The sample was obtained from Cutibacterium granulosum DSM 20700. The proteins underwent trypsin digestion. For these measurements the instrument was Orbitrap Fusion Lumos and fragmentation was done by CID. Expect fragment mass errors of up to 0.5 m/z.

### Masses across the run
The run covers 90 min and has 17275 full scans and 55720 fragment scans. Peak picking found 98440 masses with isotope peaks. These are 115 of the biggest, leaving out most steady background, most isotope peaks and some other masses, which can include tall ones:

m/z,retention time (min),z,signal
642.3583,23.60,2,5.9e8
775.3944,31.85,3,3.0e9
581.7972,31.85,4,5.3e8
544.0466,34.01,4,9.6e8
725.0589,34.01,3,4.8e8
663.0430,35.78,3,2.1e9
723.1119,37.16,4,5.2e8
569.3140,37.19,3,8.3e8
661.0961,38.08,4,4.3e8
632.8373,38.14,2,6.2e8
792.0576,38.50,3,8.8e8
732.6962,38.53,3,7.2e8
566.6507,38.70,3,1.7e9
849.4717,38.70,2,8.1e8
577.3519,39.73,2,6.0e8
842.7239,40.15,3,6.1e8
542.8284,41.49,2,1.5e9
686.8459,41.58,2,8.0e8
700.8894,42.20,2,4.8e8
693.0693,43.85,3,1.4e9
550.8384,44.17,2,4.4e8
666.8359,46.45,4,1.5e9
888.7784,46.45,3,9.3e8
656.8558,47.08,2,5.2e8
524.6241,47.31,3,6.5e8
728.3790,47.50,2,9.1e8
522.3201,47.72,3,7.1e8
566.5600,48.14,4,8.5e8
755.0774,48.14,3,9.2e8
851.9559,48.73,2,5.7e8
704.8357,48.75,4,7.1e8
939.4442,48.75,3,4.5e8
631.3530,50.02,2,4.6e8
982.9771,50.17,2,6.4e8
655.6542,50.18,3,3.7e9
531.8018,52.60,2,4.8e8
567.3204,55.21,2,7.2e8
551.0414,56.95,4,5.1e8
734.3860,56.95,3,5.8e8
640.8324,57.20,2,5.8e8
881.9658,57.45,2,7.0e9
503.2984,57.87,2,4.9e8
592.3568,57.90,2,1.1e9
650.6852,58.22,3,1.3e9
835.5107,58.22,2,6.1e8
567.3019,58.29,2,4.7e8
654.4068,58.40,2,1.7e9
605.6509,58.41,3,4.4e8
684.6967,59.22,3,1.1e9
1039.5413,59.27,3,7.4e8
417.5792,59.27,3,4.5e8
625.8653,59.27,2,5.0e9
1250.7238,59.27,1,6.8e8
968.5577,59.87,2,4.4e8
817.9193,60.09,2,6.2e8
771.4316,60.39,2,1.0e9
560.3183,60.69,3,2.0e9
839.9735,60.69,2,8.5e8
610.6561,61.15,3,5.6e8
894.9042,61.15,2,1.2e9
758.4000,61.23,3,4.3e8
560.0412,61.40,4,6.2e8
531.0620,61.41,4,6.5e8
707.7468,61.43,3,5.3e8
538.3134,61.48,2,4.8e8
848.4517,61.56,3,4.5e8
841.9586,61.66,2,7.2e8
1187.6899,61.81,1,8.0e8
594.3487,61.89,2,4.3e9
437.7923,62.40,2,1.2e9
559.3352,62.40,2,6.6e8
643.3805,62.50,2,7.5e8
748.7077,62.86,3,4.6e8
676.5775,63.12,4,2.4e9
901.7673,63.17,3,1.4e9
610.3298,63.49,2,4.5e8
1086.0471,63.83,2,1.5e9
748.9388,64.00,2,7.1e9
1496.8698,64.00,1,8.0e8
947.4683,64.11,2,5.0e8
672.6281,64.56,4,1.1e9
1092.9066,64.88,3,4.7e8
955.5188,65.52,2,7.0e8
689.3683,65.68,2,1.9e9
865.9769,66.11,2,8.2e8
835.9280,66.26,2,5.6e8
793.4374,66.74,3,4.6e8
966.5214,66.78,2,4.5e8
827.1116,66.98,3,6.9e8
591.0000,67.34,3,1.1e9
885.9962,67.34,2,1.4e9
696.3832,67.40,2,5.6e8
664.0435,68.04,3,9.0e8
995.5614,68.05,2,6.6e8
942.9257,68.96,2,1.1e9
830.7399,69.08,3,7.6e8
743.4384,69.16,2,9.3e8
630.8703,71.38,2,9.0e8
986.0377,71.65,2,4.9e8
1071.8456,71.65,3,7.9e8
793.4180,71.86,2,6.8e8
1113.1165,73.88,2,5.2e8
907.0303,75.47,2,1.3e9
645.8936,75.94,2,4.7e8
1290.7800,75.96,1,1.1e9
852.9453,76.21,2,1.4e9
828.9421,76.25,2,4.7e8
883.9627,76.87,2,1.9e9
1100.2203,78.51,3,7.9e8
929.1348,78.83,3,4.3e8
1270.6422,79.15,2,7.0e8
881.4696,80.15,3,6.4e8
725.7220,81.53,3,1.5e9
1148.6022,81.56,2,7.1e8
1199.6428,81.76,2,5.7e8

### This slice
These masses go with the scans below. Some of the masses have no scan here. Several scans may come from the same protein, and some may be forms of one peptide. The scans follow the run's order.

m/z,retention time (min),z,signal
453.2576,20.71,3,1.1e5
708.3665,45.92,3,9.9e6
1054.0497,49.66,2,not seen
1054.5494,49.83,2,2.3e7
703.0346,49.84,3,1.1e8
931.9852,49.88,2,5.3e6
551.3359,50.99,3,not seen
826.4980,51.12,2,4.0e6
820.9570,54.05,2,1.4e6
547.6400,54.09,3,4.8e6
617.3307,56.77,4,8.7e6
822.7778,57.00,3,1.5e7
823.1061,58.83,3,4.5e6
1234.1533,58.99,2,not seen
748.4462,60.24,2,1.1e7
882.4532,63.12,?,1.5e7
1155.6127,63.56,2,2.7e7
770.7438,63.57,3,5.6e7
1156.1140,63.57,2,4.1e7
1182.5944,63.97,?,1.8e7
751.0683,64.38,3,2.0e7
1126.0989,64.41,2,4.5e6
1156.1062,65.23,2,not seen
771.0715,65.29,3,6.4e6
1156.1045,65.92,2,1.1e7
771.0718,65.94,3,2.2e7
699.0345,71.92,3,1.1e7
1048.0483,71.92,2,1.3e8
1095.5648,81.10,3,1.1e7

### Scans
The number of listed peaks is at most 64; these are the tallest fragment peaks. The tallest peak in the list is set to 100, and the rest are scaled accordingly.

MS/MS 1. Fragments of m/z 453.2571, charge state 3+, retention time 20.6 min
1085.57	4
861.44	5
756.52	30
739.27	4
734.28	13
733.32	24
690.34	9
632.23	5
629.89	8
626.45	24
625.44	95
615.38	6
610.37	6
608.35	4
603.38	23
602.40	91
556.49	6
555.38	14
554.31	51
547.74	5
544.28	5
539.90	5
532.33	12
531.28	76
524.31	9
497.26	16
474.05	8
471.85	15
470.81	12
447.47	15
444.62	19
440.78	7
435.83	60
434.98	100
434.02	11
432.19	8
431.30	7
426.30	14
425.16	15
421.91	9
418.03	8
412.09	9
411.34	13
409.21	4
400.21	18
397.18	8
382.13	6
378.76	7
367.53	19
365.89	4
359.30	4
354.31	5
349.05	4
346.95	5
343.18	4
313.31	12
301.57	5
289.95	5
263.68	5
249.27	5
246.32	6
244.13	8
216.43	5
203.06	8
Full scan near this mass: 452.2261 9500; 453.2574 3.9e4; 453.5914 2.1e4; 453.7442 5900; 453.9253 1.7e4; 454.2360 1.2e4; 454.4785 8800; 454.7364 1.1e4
Peak assignments:
y2 +PK	244.13
y3 +R	400.21
y4 +M	531.28
y5 +A	602.40
y6 +M	733.32
y6(2+)	367.53
y8 +GA	861.44
y8(2+)	431.30
b5	497.26
b5(2+)	249.27
b6 +G	554.31
b7 +A	625.44
b7(2+)	313.31
b8 +M	756.52
b8(2+)	378.76
y11-NH3	1085.57
b4-NH3	409.21
b7-NH3	608.35
b10-H2O(2+)	470.81
prec-H2O(3+)	447.47
y4 iso1	532.33
b6 iso1	555.38
y5 iso1	603.38
b7 iso1	626.45
y6 iso1	734.28
Best hit: RVAVAGAMAMRPK (confidence 99%)

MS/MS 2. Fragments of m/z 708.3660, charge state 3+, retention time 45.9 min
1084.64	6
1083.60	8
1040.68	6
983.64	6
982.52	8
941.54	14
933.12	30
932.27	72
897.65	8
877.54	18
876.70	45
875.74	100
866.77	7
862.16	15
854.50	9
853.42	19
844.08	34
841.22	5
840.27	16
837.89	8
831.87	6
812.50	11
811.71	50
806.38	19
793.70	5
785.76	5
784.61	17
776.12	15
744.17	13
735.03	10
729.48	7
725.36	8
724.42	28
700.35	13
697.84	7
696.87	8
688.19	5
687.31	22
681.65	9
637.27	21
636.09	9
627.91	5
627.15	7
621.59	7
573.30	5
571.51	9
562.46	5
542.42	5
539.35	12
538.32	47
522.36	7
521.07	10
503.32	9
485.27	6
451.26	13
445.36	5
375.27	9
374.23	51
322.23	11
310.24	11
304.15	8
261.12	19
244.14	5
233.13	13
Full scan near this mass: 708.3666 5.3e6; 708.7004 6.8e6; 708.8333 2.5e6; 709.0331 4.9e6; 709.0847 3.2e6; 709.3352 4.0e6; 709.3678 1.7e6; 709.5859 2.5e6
Peak assignments:
y2 +FR	322.23
y3 +E	451.26
y4 +S	538.32
y5 +V	637.27
y6 +S	724.42
y7 +E	853.42
y8 +E	982.52
y9 +T	1083.60
y9(2+)	542.42
y13(2+)	776.12
y14(2+) +Q	840.27
y15(2+) +A	875.74
y16(2+) +I	932.27
b2 +M[+15.9949]L	261.12
b3 +I	374.23
b4 +A	445.36
b5 +Q	573.30
b6 +R	729.48
b9 +PTL	1040.68
b9(2+)	521.07
b10(2+) +T	571.51
b11(2+) +E	636.09
b12(2+) +E	700.35
b13(2+) +S	744.17
b14(2+) +V	793.70
y2-H2O	304.15
b10-H2O(2+)	562.46
b13-H2O(2+)	735.03
b14-H2O(2+)	784.61
a2	233.13
b3 iso1	375.27
y4 iso1	539.35
y6 iso1	725.36
y7 iso1	854.50
y8 iso1	983.64
y9 iso1	1084.64
Best hit: M[+15.9949]LIAQRPTLTEESVSEFR (confidence 99%)

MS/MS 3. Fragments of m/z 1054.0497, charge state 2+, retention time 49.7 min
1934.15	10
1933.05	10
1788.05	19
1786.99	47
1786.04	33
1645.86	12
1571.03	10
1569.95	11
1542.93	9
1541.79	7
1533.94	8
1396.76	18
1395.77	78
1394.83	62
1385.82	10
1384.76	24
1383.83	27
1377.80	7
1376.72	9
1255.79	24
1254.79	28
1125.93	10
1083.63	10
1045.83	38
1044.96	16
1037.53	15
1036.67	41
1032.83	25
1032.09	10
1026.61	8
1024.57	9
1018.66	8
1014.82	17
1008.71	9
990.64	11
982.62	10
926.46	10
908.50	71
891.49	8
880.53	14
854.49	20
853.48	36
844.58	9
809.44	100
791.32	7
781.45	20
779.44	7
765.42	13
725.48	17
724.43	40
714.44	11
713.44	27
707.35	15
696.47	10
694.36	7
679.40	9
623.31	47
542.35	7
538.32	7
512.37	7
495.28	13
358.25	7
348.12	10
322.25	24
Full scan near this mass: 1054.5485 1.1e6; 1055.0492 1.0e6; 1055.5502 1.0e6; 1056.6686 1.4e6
Against scan 2, this peptide measures about 15.99 Da lighter. Shared peaks include scan 2's y2, y4, y6, y7, y8, y9 and y9(2+). Shifted by that mass: scan 2's b3 to 358.25, b6 to 713.44, b9 to 1024.57.
Peak assignments:
y2 +FR	322.25
y4 +SE	538.32
y6 +SV	724.43
y7 +E	853.48
y8 +E	982.62
y9 +T	1083.63
y9(2+)	542.35
y12 +PTL	1394.83
b3 +MLI	358.25
b6 +AQR	713.44
b9 +PTL	1024.57
b11 +TE	1254.79
b12 +E	1383.83
b14 +SV	1569.95
b16 +SE	1786.04
b17 +F	1933.05
y6-NH3	707.35
y12-H2O	1376.72
b6-NH3	696.47
a14	1541.79
prec-H2O(2+)	1044.96
b6 iso1	714.44
y6 iso1	725.48
y7 iso1	854.49
b11 iso1	1255.79
b12 iso1	1384.76
b14 iso1	1571.03
b17 iso1	1934.15
Best hit: MLIAQRPTLTEESVSEFR (confidence 99%)

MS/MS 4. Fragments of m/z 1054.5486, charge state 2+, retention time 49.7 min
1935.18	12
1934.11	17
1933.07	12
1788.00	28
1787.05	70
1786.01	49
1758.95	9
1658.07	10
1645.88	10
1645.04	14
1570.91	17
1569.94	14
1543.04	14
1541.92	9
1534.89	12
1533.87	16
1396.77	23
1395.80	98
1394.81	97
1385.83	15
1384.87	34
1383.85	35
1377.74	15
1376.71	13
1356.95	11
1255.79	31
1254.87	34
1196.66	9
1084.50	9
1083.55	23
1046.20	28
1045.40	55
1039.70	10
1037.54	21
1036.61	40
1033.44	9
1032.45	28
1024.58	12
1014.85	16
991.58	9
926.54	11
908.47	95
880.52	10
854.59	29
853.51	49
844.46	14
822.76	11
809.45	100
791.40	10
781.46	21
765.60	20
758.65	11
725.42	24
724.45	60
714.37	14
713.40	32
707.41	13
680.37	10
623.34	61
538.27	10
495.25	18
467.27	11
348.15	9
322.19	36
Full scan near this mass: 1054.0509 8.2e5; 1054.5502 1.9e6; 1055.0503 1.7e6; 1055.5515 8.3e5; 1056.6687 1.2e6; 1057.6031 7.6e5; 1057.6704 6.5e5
Peak assignments:
y2 +FR	322.19
y4 +SE	538.27
y6 +SV	724.45
y7 +E	853.51
y9 +TE	1083.55
y10 +L	1196.66
y12 +PT	1394.81
b6	713.40
b9 +PTL	1024.58
b11 +TE	1254.87
b12 +E	1383.85
b14 +SV	1569.94
b16 +SE	1786.01
b17 +F	1933.07
y6-NH3	707.41
y12-H2O	1376.71
y12-NH3	1377.74
y13-NH3	1533.87
a14	1541.92
prec-H2O(2+)	1045.40
b6 iso1	714.37
y6 iso1	725.42
y7 iso1	854.59
y9 iso1	1084.50
b11 iso1	1255.79
b12 iso1	1384.87
y12 iso1	1395.80
y13-NH3 iso1	1534.89
b14 iso1	1570.91
b17 iso1	1934.11
Best hit: MLIAQRPTLTEESVSEFR as its M+1 isotope (confidence 90%)

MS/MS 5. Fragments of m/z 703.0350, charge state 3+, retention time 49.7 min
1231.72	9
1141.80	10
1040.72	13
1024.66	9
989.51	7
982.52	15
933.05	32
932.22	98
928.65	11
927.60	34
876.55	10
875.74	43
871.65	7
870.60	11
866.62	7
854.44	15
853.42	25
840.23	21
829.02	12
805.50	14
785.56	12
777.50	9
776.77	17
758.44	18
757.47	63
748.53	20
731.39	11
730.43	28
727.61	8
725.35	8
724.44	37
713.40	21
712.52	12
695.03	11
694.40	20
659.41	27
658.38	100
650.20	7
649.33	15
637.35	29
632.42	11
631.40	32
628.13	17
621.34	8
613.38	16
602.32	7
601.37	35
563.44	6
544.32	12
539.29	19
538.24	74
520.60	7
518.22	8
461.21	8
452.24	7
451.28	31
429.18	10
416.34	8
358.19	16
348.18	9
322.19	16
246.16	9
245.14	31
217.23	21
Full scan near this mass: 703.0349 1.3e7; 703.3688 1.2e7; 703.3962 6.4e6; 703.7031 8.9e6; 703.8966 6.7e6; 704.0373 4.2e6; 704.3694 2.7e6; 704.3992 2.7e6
The same neutral mass as scan 3, in a different charge state and at about the same time. The peaks in common include that scan's b3, b6, b9, y2, y4, y6, y7 and y8.
Peak assignments:
y2 +FR	322.19
y3 +E	451.28
y4 +S	538.24
y5 +V	637.35
y6 +S	724.44
y7 +E	853.42
y8 +E	982.52
y11(2+) +TLT	649.33
y14(2+) +QRP	840.23
y15(2+) +A	875.74
y16(2+) +I	932.22
b2 +ML	245.14
b3 +I	358.19
b4 +A	429.18
b6 +QR	713.40
b9 +PTL	1024.66
b10(2+) +T	563.44
b11(2+) +E	628.13
b14(2+) +ESV	785.56
b15(2+) +S	829.02
y15-H2O(2+)	866.62
y3 iso1	452.24
y6 iso1	725.35
y7 iso1	854.44
Best hit: MLIAQRPTLTEESVSEFR (confidence 99%)

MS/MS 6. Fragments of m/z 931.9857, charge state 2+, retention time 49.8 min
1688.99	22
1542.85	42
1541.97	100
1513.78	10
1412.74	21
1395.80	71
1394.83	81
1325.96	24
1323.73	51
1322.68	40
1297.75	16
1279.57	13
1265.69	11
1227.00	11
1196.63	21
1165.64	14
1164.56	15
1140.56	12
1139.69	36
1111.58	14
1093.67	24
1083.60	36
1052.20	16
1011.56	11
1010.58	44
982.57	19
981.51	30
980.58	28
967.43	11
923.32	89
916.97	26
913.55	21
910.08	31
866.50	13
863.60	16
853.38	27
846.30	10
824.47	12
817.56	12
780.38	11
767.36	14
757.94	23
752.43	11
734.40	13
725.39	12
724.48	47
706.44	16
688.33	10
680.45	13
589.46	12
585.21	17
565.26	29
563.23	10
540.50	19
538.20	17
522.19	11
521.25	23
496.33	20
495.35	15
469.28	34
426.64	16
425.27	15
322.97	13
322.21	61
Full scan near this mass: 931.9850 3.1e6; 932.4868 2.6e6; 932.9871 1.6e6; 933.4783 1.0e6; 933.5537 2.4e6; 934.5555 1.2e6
Compared with scan 5, the neutral mass is about 244.13 Da lighter. Shared peaks include scan 5's y2, y4, y6 and y7. Shifted by that mass: that scan's b6 to 469.28 (b4 here), b9 to 780.38 (b7 here).
Peak assignments:
y2 +FR	322.21
y4 +SE	538.20
y6 +SV	724.48
y7 +E	853.38
y9 +TE	1083.60
y10 +L	1196.63
y11 +T	1297.75
y12 +P	1394.83
b4	469.28
b7 +PTL	780.38
b9 +TE	1010.58
b10 +E	1139.69
b12 +SV	1325.96
b13 +S	1412.74
b14 +E	1541.97
b15 +F	1688.99
y4-NH3	521.25
y6-H2O	706.44
b8-H2O	863.60
a7	752.43
prec-H2O(2+)	923.32
y4-NH3 iso1	522.19
y6 iso1	725.39
b9 iso1	1011.56
b10 iso1	1140.56
y12 iso1	1395.80
b14 iso1	1542.85
Best hit: IAQRPTLTEESVSEFR (confidence 99%)

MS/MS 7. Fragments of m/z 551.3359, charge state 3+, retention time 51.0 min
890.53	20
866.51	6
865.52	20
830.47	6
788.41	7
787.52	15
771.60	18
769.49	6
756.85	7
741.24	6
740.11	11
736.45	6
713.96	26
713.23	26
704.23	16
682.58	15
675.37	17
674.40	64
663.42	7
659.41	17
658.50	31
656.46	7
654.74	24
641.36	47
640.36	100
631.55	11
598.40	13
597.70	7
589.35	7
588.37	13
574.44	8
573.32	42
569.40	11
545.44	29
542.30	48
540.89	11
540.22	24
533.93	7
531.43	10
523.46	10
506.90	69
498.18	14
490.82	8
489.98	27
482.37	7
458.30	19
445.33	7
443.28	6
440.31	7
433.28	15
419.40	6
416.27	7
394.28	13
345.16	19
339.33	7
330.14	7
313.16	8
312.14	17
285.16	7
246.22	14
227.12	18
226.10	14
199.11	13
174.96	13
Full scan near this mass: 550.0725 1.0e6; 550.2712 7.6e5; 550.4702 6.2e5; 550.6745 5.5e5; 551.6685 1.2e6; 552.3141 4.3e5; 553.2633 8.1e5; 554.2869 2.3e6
Peak assignments:
y2 +AR	246.22
y3 +V	345.16
y4 +I	458.30
y5 +D	573.32
y6 +T	674.40
y7 +L	787.52
y7(2+)	394.28
y9(2+) +PQ	506.90
y10(2+) +A	542.30
b5	569.40
b5(2+)	285.16
b6 +A	640.36
b8 +PQ	865.52
b8(2+)	433.28
b9(2+) +L	489.98
b10(2+) +T	540.22
b13(2+) +DIV	704.23
y6-H2O	656.46
y7-H2O	769.49
b10-H2O(2+)	531.43
prec-H2O(3+)	545.44
y5 iso1	574.44
b6 iso1	641.36
y6 iso1	675.37
y7 iso1	788.41
b8 iso1	866.51
Best hit: RIVVTAPQLTDIVAR (confidence 99%)

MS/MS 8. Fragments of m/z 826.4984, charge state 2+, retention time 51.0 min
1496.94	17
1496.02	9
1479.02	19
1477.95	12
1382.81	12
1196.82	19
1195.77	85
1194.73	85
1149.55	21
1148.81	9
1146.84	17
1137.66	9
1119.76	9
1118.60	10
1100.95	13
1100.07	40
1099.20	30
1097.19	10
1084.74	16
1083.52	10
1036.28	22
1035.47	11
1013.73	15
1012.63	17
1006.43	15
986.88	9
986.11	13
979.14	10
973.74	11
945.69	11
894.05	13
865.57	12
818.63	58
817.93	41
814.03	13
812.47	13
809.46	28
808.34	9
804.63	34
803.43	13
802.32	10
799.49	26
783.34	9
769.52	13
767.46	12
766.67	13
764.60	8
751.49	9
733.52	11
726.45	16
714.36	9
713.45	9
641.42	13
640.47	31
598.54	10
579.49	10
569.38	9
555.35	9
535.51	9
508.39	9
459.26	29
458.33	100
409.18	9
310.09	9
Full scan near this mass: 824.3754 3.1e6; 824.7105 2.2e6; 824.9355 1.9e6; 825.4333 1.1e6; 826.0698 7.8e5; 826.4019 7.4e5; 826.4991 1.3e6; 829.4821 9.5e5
Same neutral mass as scan 7, at another charge and at about the same time. The peaks in common include that scan's b5, b6, b8 and y4.
Peak assignments:
y4	458.33
y9	1012.63
y10 +A	1083.52
y13 +VVT	1382.81
y14 +I	1496.02
b5	569.38
b6 +A	640.47
b8 +PQ	865.57
b11 +LTD	1194.73
b14 +IVA	1477.95
y5-H2O	555.35
y7-H2O	769.52
prec-H2O(2+)	817.93
y4 iso1	459.26
b6 iso1	641.42
Best hit: RIVVTAPQLTDIVAR (confidence 99%)

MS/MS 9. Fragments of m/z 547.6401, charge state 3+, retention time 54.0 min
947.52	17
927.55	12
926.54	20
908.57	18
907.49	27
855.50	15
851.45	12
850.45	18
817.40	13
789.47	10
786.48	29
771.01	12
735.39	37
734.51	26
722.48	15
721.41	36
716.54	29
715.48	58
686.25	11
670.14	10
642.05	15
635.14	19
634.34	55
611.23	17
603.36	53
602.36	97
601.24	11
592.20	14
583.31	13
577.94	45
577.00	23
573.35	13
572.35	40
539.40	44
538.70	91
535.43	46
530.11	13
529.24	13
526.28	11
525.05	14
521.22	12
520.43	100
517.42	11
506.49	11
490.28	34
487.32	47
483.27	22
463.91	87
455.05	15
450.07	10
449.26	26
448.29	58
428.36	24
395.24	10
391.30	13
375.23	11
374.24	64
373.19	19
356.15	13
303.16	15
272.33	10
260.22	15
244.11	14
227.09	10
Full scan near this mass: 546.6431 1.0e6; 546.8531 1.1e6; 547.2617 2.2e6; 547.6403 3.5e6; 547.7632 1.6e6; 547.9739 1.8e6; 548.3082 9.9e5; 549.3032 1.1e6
Peak assignments:
y2 +QR	303.16
y3 +A	374.24
y4 +L	487.32
y5 +D	602.36
y6 +L	715.48
y7 +A	786.48
y9(2+) +PW	535.43
y10(2+) +L	592.20
b5	572.35
b7 +PW	855.50
b7(2+)	428.36
b8 +A	926.54
b8(2+)	463.91
b9(2+) +L	520.43
b10(2+) +D	577.94
b11(2+) +L	634.34
b12(2+) +A	670.14
y3 iso1	375.23
b5 iso1	573.35
y6 iso1	716.54
b8 iso1	927.55
Best hit: AHLHLPWALDLAQR (confidence 99%)

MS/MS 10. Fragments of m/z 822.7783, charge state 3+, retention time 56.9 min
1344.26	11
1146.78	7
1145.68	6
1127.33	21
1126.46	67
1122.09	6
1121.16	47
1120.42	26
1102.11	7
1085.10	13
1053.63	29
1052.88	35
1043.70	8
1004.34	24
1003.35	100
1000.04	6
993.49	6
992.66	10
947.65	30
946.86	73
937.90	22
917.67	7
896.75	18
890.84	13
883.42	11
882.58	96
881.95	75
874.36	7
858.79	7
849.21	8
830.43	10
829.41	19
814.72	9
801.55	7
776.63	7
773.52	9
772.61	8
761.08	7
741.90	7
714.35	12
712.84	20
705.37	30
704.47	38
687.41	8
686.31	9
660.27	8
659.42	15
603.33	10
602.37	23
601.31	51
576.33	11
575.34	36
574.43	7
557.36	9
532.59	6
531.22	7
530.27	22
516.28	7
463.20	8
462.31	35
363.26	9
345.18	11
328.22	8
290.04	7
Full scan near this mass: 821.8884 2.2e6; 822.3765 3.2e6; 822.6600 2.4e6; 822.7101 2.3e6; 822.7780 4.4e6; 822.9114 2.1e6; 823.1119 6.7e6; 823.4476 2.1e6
Peak assignments:
y13(2+)	712.84
y16(2+) +PLE	881.95
y17(2+) +E	946.86
y18(2+) +I	1003.35
y19(2+) +V	1052.88
y20(2+) +F	1126.46
b3 +SKF	363.26
b4 +V	462.31
b5 +I	575.34
b6 +E	704.47
b9 +PLE	1043.70
b21(2+)	1146.78
b3-H2O	345.18
b5-H2O	557.36
b6-H2O	686.31
a7	773.52
b4 iso1	463.20
b5 iso1	576.33
Best hit: SKFVIEPLEPGFGYTVGNSLRR (confidence 99%)

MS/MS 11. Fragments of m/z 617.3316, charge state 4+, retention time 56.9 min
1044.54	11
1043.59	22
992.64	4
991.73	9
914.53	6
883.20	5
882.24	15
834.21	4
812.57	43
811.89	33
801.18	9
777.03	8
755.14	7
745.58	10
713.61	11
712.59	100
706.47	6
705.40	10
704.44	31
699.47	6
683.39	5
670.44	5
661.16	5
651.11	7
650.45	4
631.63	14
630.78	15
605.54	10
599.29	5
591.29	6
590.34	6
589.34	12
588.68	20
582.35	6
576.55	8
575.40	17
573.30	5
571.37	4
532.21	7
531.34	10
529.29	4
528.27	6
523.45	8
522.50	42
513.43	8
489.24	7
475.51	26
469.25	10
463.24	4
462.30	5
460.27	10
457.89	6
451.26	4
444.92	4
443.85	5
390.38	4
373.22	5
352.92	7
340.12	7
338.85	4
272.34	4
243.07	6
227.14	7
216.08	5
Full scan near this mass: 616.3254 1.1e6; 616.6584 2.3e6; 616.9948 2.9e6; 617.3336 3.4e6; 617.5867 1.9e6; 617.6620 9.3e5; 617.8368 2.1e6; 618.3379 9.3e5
The same neutral mass as scan 10, in a different charge state and at about the same time. Recurring here: that scan's b4, b5, b6, b9, y13(2+) and y16(2+).
Peak assignments:
y4	531.34
y13(2+)	712.59
y13(3+)	475.51
y14(2+) +E	777.03
y16(2+) +PL	882.24
y16(3+)	588.68
b2 +SK	216.08
b4 +FV	462.30
b5 +I	575.40
b6 +E	704.44
b8 +PL	914.53
b8(2+)	457.89
b9 +E	1043.59
b9(2+)	522.50
b11(2+) +PG	599.29
b5 iso1	576.55
b6 iso1	705.40
b9 iso1	1044.54
Best hit: SKFVIEPLEPGFGYTVGNSLRR (confidence 90%)

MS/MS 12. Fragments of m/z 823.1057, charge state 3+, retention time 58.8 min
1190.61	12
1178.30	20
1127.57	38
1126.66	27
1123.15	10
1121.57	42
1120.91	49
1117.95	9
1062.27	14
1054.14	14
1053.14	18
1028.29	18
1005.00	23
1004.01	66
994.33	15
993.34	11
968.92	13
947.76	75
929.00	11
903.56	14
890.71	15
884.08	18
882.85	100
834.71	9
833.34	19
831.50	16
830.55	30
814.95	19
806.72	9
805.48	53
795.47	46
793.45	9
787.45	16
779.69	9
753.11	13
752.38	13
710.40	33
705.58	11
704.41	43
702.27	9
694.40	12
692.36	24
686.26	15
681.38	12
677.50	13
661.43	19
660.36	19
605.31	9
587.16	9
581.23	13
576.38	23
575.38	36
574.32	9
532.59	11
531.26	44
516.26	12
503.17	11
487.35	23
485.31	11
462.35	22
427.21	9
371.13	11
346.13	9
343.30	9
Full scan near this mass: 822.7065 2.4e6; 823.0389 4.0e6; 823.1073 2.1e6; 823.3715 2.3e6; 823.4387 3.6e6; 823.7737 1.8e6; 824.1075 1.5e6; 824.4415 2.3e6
Relative to scan 10, the neutral mass is about 0.98 Da heavier. Shared peaks include that scan's b4, b5, b6, y19(2+) and y20(2+).
Peak assignments:
y4	531.26
y8	903.56
y19(2+)	1053.14
y20(2+) +F	1126.66
y21(2+) +K	1190.61
b4	462.35
b5 +I	575.38
b6 +E	704.41
b18(2+)	968.92
b3-NH3	346.13
y16(2+) or b16(2+)	882.85
b6 iso1	705.58
Best hit: SKFVIEPLEPGFGYTVGN[+0.9840]SLRR (confidence 90%)

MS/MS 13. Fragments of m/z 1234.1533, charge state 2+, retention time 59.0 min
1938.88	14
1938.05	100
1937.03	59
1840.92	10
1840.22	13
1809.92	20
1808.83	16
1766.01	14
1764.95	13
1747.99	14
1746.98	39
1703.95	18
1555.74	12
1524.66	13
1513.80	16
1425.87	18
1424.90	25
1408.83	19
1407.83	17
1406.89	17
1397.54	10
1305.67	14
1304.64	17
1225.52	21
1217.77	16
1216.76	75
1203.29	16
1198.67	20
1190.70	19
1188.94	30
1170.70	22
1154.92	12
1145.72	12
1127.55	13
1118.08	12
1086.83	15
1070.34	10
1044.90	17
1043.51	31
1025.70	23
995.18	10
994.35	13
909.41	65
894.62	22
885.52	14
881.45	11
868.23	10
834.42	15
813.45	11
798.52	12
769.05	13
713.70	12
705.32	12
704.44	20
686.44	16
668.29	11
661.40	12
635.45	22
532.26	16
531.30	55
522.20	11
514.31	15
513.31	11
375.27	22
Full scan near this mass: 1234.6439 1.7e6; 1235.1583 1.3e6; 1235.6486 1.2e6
Same neutral mass as scan 12, in a different charge state and at about the same time. Recurring here: that scan's b6, y4 and y21(2+).
Peak assignments:
y4	531.30
y13	1424.90
y21(2+)	1190.70
b6	704.44
b9 +PLE	1043.51
b16	1764.95
b18 +GN[+0.9840]	1937.03
y4-H2O	513.31
y4-NH3	514.31
y8-H2O	885.52
b9-H2O	1025.70
b16-H2O	1746.98
b6-H2O or y6-NH3	686.44
prec-H2O(2+)	1225.52
y4 iso1	532.26
y13 iso1	1425.87
b16-H2O iso1	1747.99
b16 iso1	1766.01
Best hit: SKFVIEPLEPGFGYTVGN[+0.9840]SLRR (confidence 85%); else none of these (confidence 15%)

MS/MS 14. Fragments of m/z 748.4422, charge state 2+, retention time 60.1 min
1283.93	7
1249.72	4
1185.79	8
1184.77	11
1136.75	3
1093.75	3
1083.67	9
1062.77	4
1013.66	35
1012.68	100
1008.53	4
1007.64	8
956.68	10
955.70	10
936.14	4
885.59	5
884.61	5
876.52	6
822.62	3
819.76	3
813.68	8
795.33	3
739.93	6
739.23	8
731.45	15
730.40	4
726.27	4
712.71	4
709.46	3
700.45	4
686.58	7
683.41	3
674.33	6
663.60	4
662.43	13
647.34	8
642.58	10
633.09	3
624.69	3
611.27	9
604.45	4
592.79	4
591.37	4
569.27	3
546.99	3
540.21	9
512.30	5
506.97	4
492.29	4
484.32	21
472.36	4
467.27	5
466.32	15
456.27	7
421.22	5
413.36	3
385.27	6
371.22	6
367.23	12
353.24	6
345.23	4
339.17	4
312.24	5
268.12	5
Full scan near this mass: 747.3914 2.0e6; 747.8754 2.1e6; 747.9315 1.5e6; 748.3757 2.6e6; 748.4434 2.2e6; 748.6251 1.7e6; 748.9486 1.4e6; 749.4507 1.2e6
Relative to scan 8, this peptide measures about 156.11 Da lighter. Recurring here: that scan's y9 and y10. Moved by the same mass: that scan's b5 to 413.36 (b4 here), b6 to 484.32 (b5 here), b8 to 709.46 (b7 here).
Peak assignments:
y3 +VAR	345.23
y6 +TDI	674.33
y9 +PQL	1012.68
y9(2+)	506.97
y10 +A	1083.67
y11 +T	1184.77
y12 +V	1283.93
y12(2+)	642.58
b3 +IVV	312.24
b4 +T	413.36
b5 +A	484.32
b7 +PQ	709.46
b8 +L	822.62
b5-H2O	466.32
a5	456.27
b5-H2O iso1	467.27
y9 iso1	1013.66
y11 iso1	1185.79
Best hit: IVVTAPQLTDIVAR (confidence 90%)

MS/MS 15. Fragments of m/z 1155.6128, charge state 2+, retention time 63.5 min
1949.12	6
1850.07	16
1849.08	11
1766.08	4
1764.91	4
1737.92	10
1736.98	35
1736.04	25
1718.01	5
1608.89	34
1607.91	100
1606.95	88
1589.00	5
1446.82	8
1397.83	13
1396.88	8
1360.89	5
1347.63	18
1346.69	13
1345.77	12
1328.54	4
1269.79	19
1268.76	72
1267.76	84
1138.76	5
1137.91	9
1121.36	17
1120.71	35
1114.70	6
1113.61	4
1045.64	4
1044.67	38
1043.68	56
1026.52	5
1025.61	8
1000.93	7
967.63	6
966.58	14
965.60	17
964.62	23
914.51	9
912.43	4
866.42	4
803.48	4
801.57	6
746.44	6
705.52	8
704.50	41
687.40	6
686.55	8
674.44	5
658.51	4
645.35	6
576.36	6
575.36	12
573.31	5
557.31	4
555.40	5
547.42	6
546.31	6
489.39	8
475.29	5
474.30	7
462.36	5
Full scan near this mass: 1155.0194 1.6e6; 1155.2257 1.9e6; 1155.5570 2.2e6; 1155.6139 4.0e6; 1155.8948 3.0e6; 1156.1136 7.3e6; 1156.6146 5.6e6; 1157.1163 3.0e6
Against scan 11, the neutral mass is about 156.09 Da lighter. The peaks in common include that scan's b4, b5, b6, b8 and b9.
Peak assignments:
y4	489.39
y5 +G	546.31
y6 +V	645.35
y7 +T	746.44
y9 +GY	966.58
y10 +F	1113.61
y12 +PG	1267.76
y13 +E	1396.88
y15 +PL	1606.95
y16 +E	1736.04
y17 +I	1849.08
b4	462.36
b5 +I	575.36
b6 +E	704.50
b7 +P	801.57
b8 +L	914.51
b9 +E	1043.68
b16	1764.91
y15-H2O	1589.00
y16-H2O	1718.01
b6-H2O	686.55
b9-H2O	1025.61
a5	547.42
a16	1736.98
b6 iso1	705.52
y9 iso1	967.63
b9 iso1	1044.67
y12 iso1	1268.76
y15 iso1	1607.91
b16 iso1	1766.08
Best hit: SKFVIEPLEPGFGYTVGNSLR (confidence 99%)

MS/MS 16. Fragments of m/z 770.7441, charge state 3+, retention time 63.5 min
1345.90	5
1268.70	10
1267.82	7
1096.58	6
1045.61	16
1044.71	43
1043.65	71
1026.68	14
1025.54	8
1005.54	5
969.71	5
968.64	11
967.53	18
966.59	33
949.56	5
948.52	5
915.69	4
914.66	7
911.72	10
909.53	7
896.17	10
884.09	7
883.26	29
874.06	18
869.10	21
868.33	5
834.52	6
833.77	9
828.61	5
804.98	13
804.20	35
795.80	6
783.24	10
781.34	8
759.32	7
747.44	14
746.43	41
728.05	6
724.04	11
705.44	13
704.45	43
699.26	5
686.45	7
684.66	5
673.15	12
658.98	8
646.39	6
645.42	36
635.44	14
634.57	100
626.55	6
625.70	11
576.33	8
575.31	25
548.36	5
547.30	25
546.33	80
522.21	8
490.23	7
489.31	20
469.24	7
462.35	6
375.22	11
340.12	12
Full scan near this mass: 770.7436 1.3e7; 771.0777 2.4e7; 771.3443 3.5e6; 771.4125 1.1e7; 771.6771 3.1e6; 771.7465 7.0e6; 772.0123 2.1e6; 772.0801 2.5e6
Same neutral mass as scan 15, in a different charge state and at about the same time. The peaks in common include that scan's b8, b9, y4, y5, y6, y7, y9 and y12.
Peak assignments:
y3 +SLR	375.22
y4 +N	489.31
y5 +G	546.33
y6 +V	645.42
y7 +T	746.43
y8 +Y	909.53
y9 +G	966.59
y12 +PGF	1267.82
y12(2+)	634.57
y15(2+) +PLE	804.20
b4	462.35
b5 +I	575.31
b6 +E	704.45
b8 +PL	914.66
b9 +E	1043.65
b9(2+)	522.21
b12(2+) +PGF	673.15
b14(2+) +GY	783.24
b15(2+) +T	833.77
b16(2+) +V	883.26
b17(2+) +G	911.72
y9-H2O	948.52
y10-NH3	1096.58
b6-H2O	686.45
b9-H2O	1025.54
b9-NH3	1026.68
b16-H2O(2+)	874.06
y4 iso1	490.23
y5 iso1	547.30
b5 iso1	576.33
y6 iso1	646.39
b6 iso1	705.44
y7 iso1	747.44
b8 iso1	915.69
y9 iso1	967.53
b9 iso1	1044.71
Best hit: SKFVIEPLEPGFGYTVGNSLR (confidence 99%)

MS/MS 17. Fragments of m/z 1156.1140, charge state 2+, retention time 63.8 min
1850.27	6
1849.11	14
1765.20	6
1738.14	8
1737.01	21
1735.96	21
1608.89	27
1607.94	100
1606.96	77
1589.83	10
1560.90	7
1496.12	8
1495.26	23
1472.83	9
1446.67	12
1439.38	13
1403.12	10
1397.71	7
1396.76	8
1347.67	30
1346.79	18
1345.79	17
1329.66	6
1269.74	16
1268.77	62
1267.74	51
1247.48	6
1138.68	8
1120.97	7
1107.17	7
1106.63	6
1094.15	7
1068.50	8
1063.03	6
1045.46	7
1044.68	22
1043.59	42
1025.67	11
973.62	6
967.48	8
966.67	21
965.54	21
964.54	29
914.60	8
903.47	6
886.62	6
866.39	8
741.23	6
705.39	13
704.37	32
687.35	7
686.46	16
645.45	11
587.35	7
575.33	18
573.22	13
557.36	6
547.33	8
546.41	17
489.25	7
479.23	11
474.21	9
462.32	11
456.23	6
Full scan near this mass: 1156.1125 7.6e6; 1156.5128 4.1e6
Peak assignments:
y4	489.25
y5 +G	546.41
y6 +V	645.45
y12	1267.74
y13 +E	1396.76
y15 +PL	1606.96
y16 +E	1735.96
y17 +I	1849.11
b4	462.32
b5 +I	575.33
b6 +E	704.37
b8 +PL	914.60
b9 +E	1043.59
b16	1765.20
y15-NH3	1589.83
b6-H2O	686.46
b9-H2O	1025.67
a8	886.62
b6 iso1	705.39
b9 iso1	1044.68
y13 iso1	1397.71
y16 iso1	1737.01
y17 iso1	1850.27
Best hit: SKFVIEPLEPGFGYTVGNSLR as its M+1 isotope (confidence 99%)

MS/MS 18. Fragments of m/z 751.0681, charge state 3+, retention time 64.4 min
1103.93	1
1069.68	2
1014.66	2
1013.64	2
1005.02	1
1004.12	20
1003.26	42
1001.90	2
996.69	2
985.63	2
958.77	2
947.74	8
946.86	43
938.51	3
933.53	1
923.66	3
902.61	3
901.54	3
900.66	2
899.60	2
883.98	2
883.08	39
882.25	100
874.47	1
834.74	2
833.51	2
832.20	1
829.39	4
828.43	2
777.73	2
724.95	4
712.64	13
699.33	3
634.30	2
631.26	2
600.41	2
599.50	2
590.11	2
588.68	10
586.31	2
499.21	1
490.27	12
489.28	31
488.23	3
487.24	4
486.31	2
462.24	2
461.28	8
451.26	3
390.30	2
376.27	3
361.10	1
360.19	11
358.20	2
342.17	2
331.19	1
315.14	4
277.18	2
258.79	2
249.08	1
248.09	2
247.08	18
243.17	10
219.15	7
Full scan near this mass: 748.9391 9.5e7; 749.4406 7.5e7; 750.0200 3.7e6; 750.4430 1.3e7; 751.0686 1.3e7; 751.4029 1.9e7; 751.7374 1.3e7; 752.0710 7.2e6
Compared with scan 11, this peptide measures about 215.11 Da lighter. Shared peaks include scan 11's y13(2+), y16(2+) and y16(3+). Shifted by that mass: that scan's b4 to 247.08 (b2 here), b5 to 360.19 (b3 here), b6 to 489.28 (b4 here), b8 to 699.33 (b6 here).
Peak assignments:
y8	902.61
y13(2+)	712.64
y16(2+) +PLE	882.25
y16(3+)	588.68
y17(2+) +E	946.86
y18(2+) +I	1003.26
b2 +FV	247.08
b3 +I	360.19
b4 +E	489.28
b6 +PL	699.33
b3-H2O	342.17
a2	219.15
a4	461.28
b3 iso1	361.10
b4 iso1	490.27
Best hit: FVIEPLEPGFGYTVGNSLRR (confidence 90%)

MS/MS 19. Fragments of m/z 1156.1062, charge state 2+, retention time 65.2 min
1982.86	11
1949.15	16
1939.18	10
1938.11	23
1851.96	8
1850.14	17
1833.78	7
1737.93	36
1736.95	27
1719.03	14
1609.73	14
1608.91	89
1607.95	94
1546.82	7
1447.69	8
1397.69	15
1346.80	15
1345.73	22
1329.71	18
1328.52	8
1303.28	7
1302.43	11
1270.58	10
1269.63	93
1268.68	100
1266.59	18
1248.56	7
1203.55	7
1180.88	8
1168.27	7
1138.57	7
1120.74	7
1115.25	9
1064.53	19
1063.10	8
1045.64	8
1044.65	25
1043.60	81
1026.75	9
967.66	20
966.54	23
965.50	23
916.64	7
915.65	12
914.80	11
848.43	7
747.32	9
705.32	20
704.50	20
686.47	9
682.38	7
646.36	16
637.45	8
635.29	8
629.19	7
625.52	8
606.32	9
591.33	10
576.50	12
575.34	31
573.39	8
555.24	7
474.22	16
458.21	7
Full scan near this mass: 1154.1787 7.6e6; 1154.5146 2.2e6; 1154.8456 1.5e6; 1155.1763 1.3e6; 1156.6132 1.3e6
Against scan 15, the neutral mass is about 0.99 Da heavier. The peaks in common include scan 15's b5, b6, b8 and b9.
Peak assignments:
y6	646.36
y7 +T	747.32
y12	1268.68
y12(2+)	635.29
y13 +E	1397.69
y15 +PL	1607.95
y16 +E	1736.95
y17 +I	1850.14
y18 +V	1949.15
b5	575.34
b6 +E	704.50
b8 +PL	914.80
b9 +E	1043.60
b6-H2O	686.47
b9-NH3	1026.75
b14-H2O	1546.82
b5 iso1	576.50
b9 iso1	1044.65
y12 iso1	1269.63
y15 iso1	1608.91
y16 iso1	1737.93
Best hit: SKFVIEPLEPGFGYTVGN[+0.9840]SLR (confidence 80%); else none of these (confidence 20%)

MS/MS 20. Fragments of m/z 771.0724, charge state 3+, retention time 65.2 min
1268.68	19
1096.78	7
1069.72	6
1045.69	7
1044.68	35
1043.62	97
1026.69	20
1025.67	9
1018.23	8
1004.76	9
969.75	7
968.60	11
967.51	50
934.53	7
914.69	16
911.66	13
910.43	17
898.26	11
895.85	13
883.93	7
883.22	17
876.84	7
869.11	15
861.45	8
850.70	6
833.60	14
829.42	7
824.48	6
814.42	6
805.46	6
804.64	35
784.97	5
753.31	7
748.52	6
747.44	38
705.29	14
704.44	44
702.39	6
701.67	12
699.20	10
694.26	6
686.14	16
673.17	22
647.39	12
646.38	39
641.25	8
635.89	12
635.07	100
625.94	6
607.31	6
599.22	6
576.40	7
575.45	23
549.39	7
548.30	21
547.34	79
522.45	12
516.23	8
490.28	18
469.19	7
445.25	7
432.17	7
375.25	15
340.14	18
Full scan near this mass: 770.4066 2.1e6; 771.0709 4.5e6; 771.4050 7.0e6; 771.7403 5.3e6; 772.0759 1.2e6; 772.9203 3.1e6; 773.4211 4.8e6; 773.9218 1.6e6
Against scan 15, the neutral mass is about 0.98 Da heavier. The peaks in common include that scan's b5, b6, b8 and b9.
Peak assignments:
y3 +SLR	375.25
y4 +N[+0.9840]	490.28
y5 +G	547.34
y6 +V	646.38
y7 +T	747.44
y8 +Y	910.43
y9 +G	967.51
y12 +PGF	1268.68
y12(2+)	635.07
y13(2+) +E	699.20
y15(2+) +PL	804.64
y16(2+) +E	869.11
b5	575.45
b6 +E	704.44
b8 +PL	914.69
b9 +E	1043.62
b9(2+)	522.45
b12(2+) +PGF	673.17
b13(2+) +G	701.67
b15(2+) +YT	833.60
b16(2+) +V	883.22
y12-H2O(2+)	625.94
b4-NH3	445.25
b9-H2O	1025.67
b15-H2O(2+)	824.48
y5 iso1	548.30
b5 iso1	576.40
y6 iso1	647.39
b6 iso1	705.29
y7 iso1	748.52
y9 iso1	968.60
b9 iso1	1044.68
Best hit: SKFVIEPLEPGFGYTVGN[+0.9840]SLR (confidence 98%)

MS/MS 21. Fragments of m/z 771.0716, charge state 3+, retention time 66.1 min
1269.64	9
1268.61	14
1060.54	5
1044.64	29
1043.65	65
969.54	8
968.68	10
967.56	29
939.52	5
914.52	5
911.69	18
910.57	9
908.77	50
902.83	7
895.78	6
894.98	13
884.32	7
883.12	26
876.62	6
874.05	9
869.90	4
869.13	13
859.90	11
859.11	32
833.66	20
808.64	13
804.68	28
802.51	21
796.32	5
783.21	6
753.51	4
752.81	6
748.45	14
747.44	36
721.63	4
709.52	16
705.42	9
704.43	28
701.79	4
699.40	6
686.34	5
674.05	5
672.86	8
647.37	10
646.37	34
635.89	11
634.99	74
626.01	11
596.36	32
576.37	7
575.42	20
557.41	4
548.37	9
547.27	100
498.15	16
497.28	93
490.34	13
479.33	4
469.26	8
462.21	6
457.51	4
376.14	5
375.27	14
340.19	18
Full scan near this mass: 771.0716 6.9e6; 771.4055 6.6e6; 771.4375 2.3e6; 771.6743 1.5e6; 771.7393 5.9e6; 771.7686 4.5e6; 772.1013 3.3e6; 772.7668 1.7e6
Same precursor as scan 20. Recurring here: scan 20's y7, y8, y9, y12, y12(2+), y13(2+), y15(2+) and y16(2+).
Peak assignments:
y3 +SLR	375.27
y4 +N[+0.9840]	490.34
y5 +G	547.27
y6 +V	646.37
y7 +T	747.44
y8 +Y	910.57
y9 +G	967.56
y12 +PGF	1268.61
y12(2+)	634.99
y13(2+) +E	699.40
y15(2+) +PL	804.68
y16(2+) +E	869.13
b4	462.21
b5 +I	575.42
b6 +E	704.43
b8 +PL	914.52
b9 +E	1043.65
b12(2+) +PGF	672.86
b14(2+) +GY	783.21
b15(2+) +T	833.66
b16(2+) +V	883.12
b17(2+) +G	911.69
y12-H2O(2+)	626.01
b5-H2O	557.41
b6-H2O	686.34
b16-H2O(2+)	874.05
y3 iso1	376.14
y5 iso1	548.37
b5 iso1	576.37
y6 iso1	647.37
b6 iso1	705.42
y7 iso1	748.45
y9 iso1	968.68
b9 iso1	1044.64
y12 iso1	1269.64
Best hit: SKFVIEPLEPGFGYTVGN[+0.9840]SLR (confidence 95%)

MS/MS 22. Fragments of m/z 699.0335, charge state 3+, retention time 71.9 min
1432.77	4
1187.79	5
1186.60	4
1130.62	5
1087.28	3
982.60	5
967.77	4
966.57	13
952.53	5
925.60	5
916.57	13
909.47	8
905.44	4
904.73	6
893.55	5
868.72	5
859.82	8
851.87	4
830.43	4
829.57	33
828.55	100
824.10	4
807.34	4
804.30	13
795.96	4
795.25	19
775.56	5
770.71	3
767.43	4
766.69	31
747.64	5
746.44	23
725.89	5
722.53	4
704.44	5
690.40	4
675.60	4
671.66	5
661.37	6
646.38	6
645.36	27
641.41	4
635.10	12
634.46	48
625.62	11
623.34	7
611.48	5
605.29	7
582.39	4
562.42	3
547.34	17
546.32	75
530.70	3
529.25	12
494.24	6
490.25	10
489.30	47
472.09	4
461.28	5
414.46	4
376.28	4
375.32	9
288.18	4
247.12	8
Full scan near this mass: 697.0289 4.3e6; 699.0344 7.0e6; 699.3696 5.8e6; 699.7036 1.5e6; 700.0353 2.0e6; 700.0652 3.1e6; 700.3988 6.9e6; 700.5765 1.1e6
Compared with scan 18, the neutral mass is about 156.10 Da lighter. The peaks in common include scan 18's b2. Moved by the same mass, divided by the ion's charge: scan 18's y8 to 746.44 (y7 here), y13(2+) to 634.46 (y12(2+) here).
Peak assignments:
y2 +LR	288.18
y3 +S	375.32
y5 +GN	546.32
y6 +V	645.36
y7 +T	746.44
y8 +Y	909.47
y9 +G	966.57
y12(2+) +PGF	634.46
b2 +FV	247.12
b7	828.55
b8 +P	925.60
b9 +G	982.60
b11 +FG	1186.60
b12(2+) +Y	675.60
b13(2+) +T	725.89
b14(2+) +V	775.56
y5-NH3	529.25
y12-H2O(2+)	625.62
b13-H2O	1432.77
b14-H2O(2+)	766.69
a4	461.28
y4 or b4	489.30
y15(2+) or b15(2+)	804.30
y5 iso1	547.34
y6 iso1	646.38
b7 iso1	829.57
Best hit: FVIEPLEPGFGYTVGNSLR (confidence 99%)

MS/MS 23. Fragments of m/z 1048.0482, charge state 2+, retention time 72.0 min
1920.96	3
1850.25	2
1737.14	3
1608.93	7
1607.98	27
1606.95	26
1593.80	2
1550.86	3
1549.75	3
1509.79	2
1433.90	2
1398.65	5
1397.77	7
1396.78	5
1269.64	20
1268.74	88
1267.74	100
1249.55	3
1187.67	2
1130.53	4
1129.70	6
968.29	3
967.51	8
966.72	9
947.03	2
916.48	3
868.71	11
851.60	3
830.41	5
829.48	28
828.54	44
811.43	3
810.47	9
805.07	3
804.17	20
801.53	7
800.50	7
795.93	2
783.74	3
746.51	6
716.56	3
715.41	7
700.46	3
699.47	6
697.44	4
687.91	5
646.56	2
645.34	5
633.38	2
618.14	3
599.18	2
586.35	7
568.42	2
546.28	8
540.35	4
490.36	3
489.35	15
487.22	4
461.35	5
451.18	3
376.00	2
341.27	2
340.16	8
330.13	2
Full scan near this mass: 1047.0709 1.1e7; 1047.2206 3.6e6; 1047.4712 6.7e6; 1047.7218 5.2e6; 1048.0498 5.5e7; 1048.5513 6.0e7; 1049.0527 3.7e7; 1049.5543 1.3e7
Same neutral mass as scan 22, in a different charge state and at about the same time. The peaks in common include scan 22's b7, y5, y6, y7 and y9.
Peak assignments:
y5	546.28
y6 +V	645.34
y7 +T	746.51
y9 +GY	966.72
y12 +PGF	1267.74
y13 +E	1396.78
y15 +PL	1606.95
y15(2+)	804.17
y16(2+) +E	868.71
b5	586.35
b6 +L	699.47
b7 +E	828.54
b10 +PGF	1129.70
b14	1549.75
b18	1920.96
b5-H2O	568.42
b7-H2O	810.47
a4	461.35
a7	800.50
y4 or b4	489.35
b6 iso1	700.46
b7-H2O iso1	811.43
b7 iso1	829.48
b10 iso1	1130.53
y12 iso1	1268.74
b14 iso1	1550.86
y15 iso1	1607.98
Best hit: FVIEPLEPGFGYTVGNSLR (confidence 99%)

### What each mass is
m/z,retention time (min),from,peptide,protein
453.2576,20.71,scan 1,RVAVAGAMAMRPK,ABC transporter ATP-binding protein (U1GAH5)
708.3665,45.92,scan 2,M[+15.9949]LIAQRPTLTEESVSEFR,rpoA
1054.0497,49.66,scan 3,MLIAQRPTLTEESVSEFR,rpoA
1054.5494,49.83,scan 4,MLIAQRPTLTEESVSEFR as its M+1 isotope,rpoA
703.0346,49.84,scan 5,MLIAQRPTLTEESVSEFR,rpoA
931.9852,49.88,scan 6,IAQRPTLTEESVSEFR,rpoA
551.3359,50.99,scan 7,RIVVTAPQLTDIVAR,4-phosphoerythronate dehydrogenase (U1GHG4)
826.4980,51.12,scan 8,RIVVTAPQLTDIVAR,4-phosphoerythronate dehydrogenase (U1GHG4)
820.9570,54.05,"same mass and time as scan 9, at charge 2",AHLHLPWALDLAQR,ABC transporter ATP-binding protein (U1GAH5)
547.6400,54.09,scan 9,AHLHLPWALDLAQR,ABC transporter ATP-binding protein (U1GAH5)
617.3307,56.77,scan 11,SKFVIEPLEPGFGYTVGNSLRR,rpoA
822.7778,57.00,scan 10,SKFVIEPLEPGFGYTVGNSLRR,rpoA
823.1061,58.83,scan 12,SKFVIEPLEPGFGYTVGN[+0.9840]SLRR,rpoA
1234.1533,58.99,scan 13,SKFVIEPLEPGFGYTVGN[+0.9840]SLRR,rpoA
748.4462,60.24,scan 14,IVVTAPQLTDIVAR,4-phosphoerythronate dehydrogenase (U1GHG4)
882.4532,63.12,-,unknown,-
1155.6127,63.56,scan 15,SKFVIEPLEPGFGYTVGNSLR,rpoA
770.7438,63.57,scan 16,SKFVIEPLEPGFGYTVGNSLR,rpoA
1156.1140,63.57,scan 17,SKFVIEPLEPGFGYTVGNSLR as its M+1 isotope,rpoA
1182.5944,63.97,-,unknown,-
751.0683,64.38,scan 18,FVIEPLEPGFGYTVGNSLRR,rpoA
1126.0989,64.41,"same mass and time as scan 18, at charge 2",FVIEPLEPGFGYTVGNSLRR,rpoA
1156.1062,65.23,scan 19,SKFVIEPLEPGFGYTVGN[+0.9840]SLR (uncertain),"rpoA, if the peptide is right"
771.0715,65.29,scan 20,SKFVIEPLEPGFGYTVGN[+0.9840]SLR,rpoA
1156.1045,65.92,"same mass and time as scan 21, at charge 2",SKFVIEPLEPGFGYTVGN[+0.9840]SLR,rpoA
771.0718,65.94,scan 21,SKFVIEPLEPGFGYTVGN[+0.9840]SLR,rpoA
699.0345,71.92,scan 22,FVIEPLEPGFGYTVGNSLR,rpoA
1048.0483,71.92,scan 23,FVIEPLEPGFGYTVGNSLR,rpoA
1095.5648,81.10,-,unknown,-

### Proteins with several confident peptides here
- Scans 1 and 9: 2 peptides of ABC transporter ATP-binding protein (H641_08862, U1GAH5). These scans cover residues 239-251 and 327-340 of its 360 residues.
- Scans 2, 3, 4, 5, 6, 10, 11, 12, 13, 15, 16, 17, 18, 20, 21, 22 and 23: 6 peptides of DNA-directed RNA polymerase subunit alpha (rpoA, A0A9X5R4P3). These scans cover residues 1-40 of its 345 residues. Scan 19 may belong here too.
- Scans 7, 8 and 14: 2 peptides of 4-phosphoerythronate dehydrogenase (H641_02788, U1GHG4). These scans cover residues 3-17 of its 321 residues.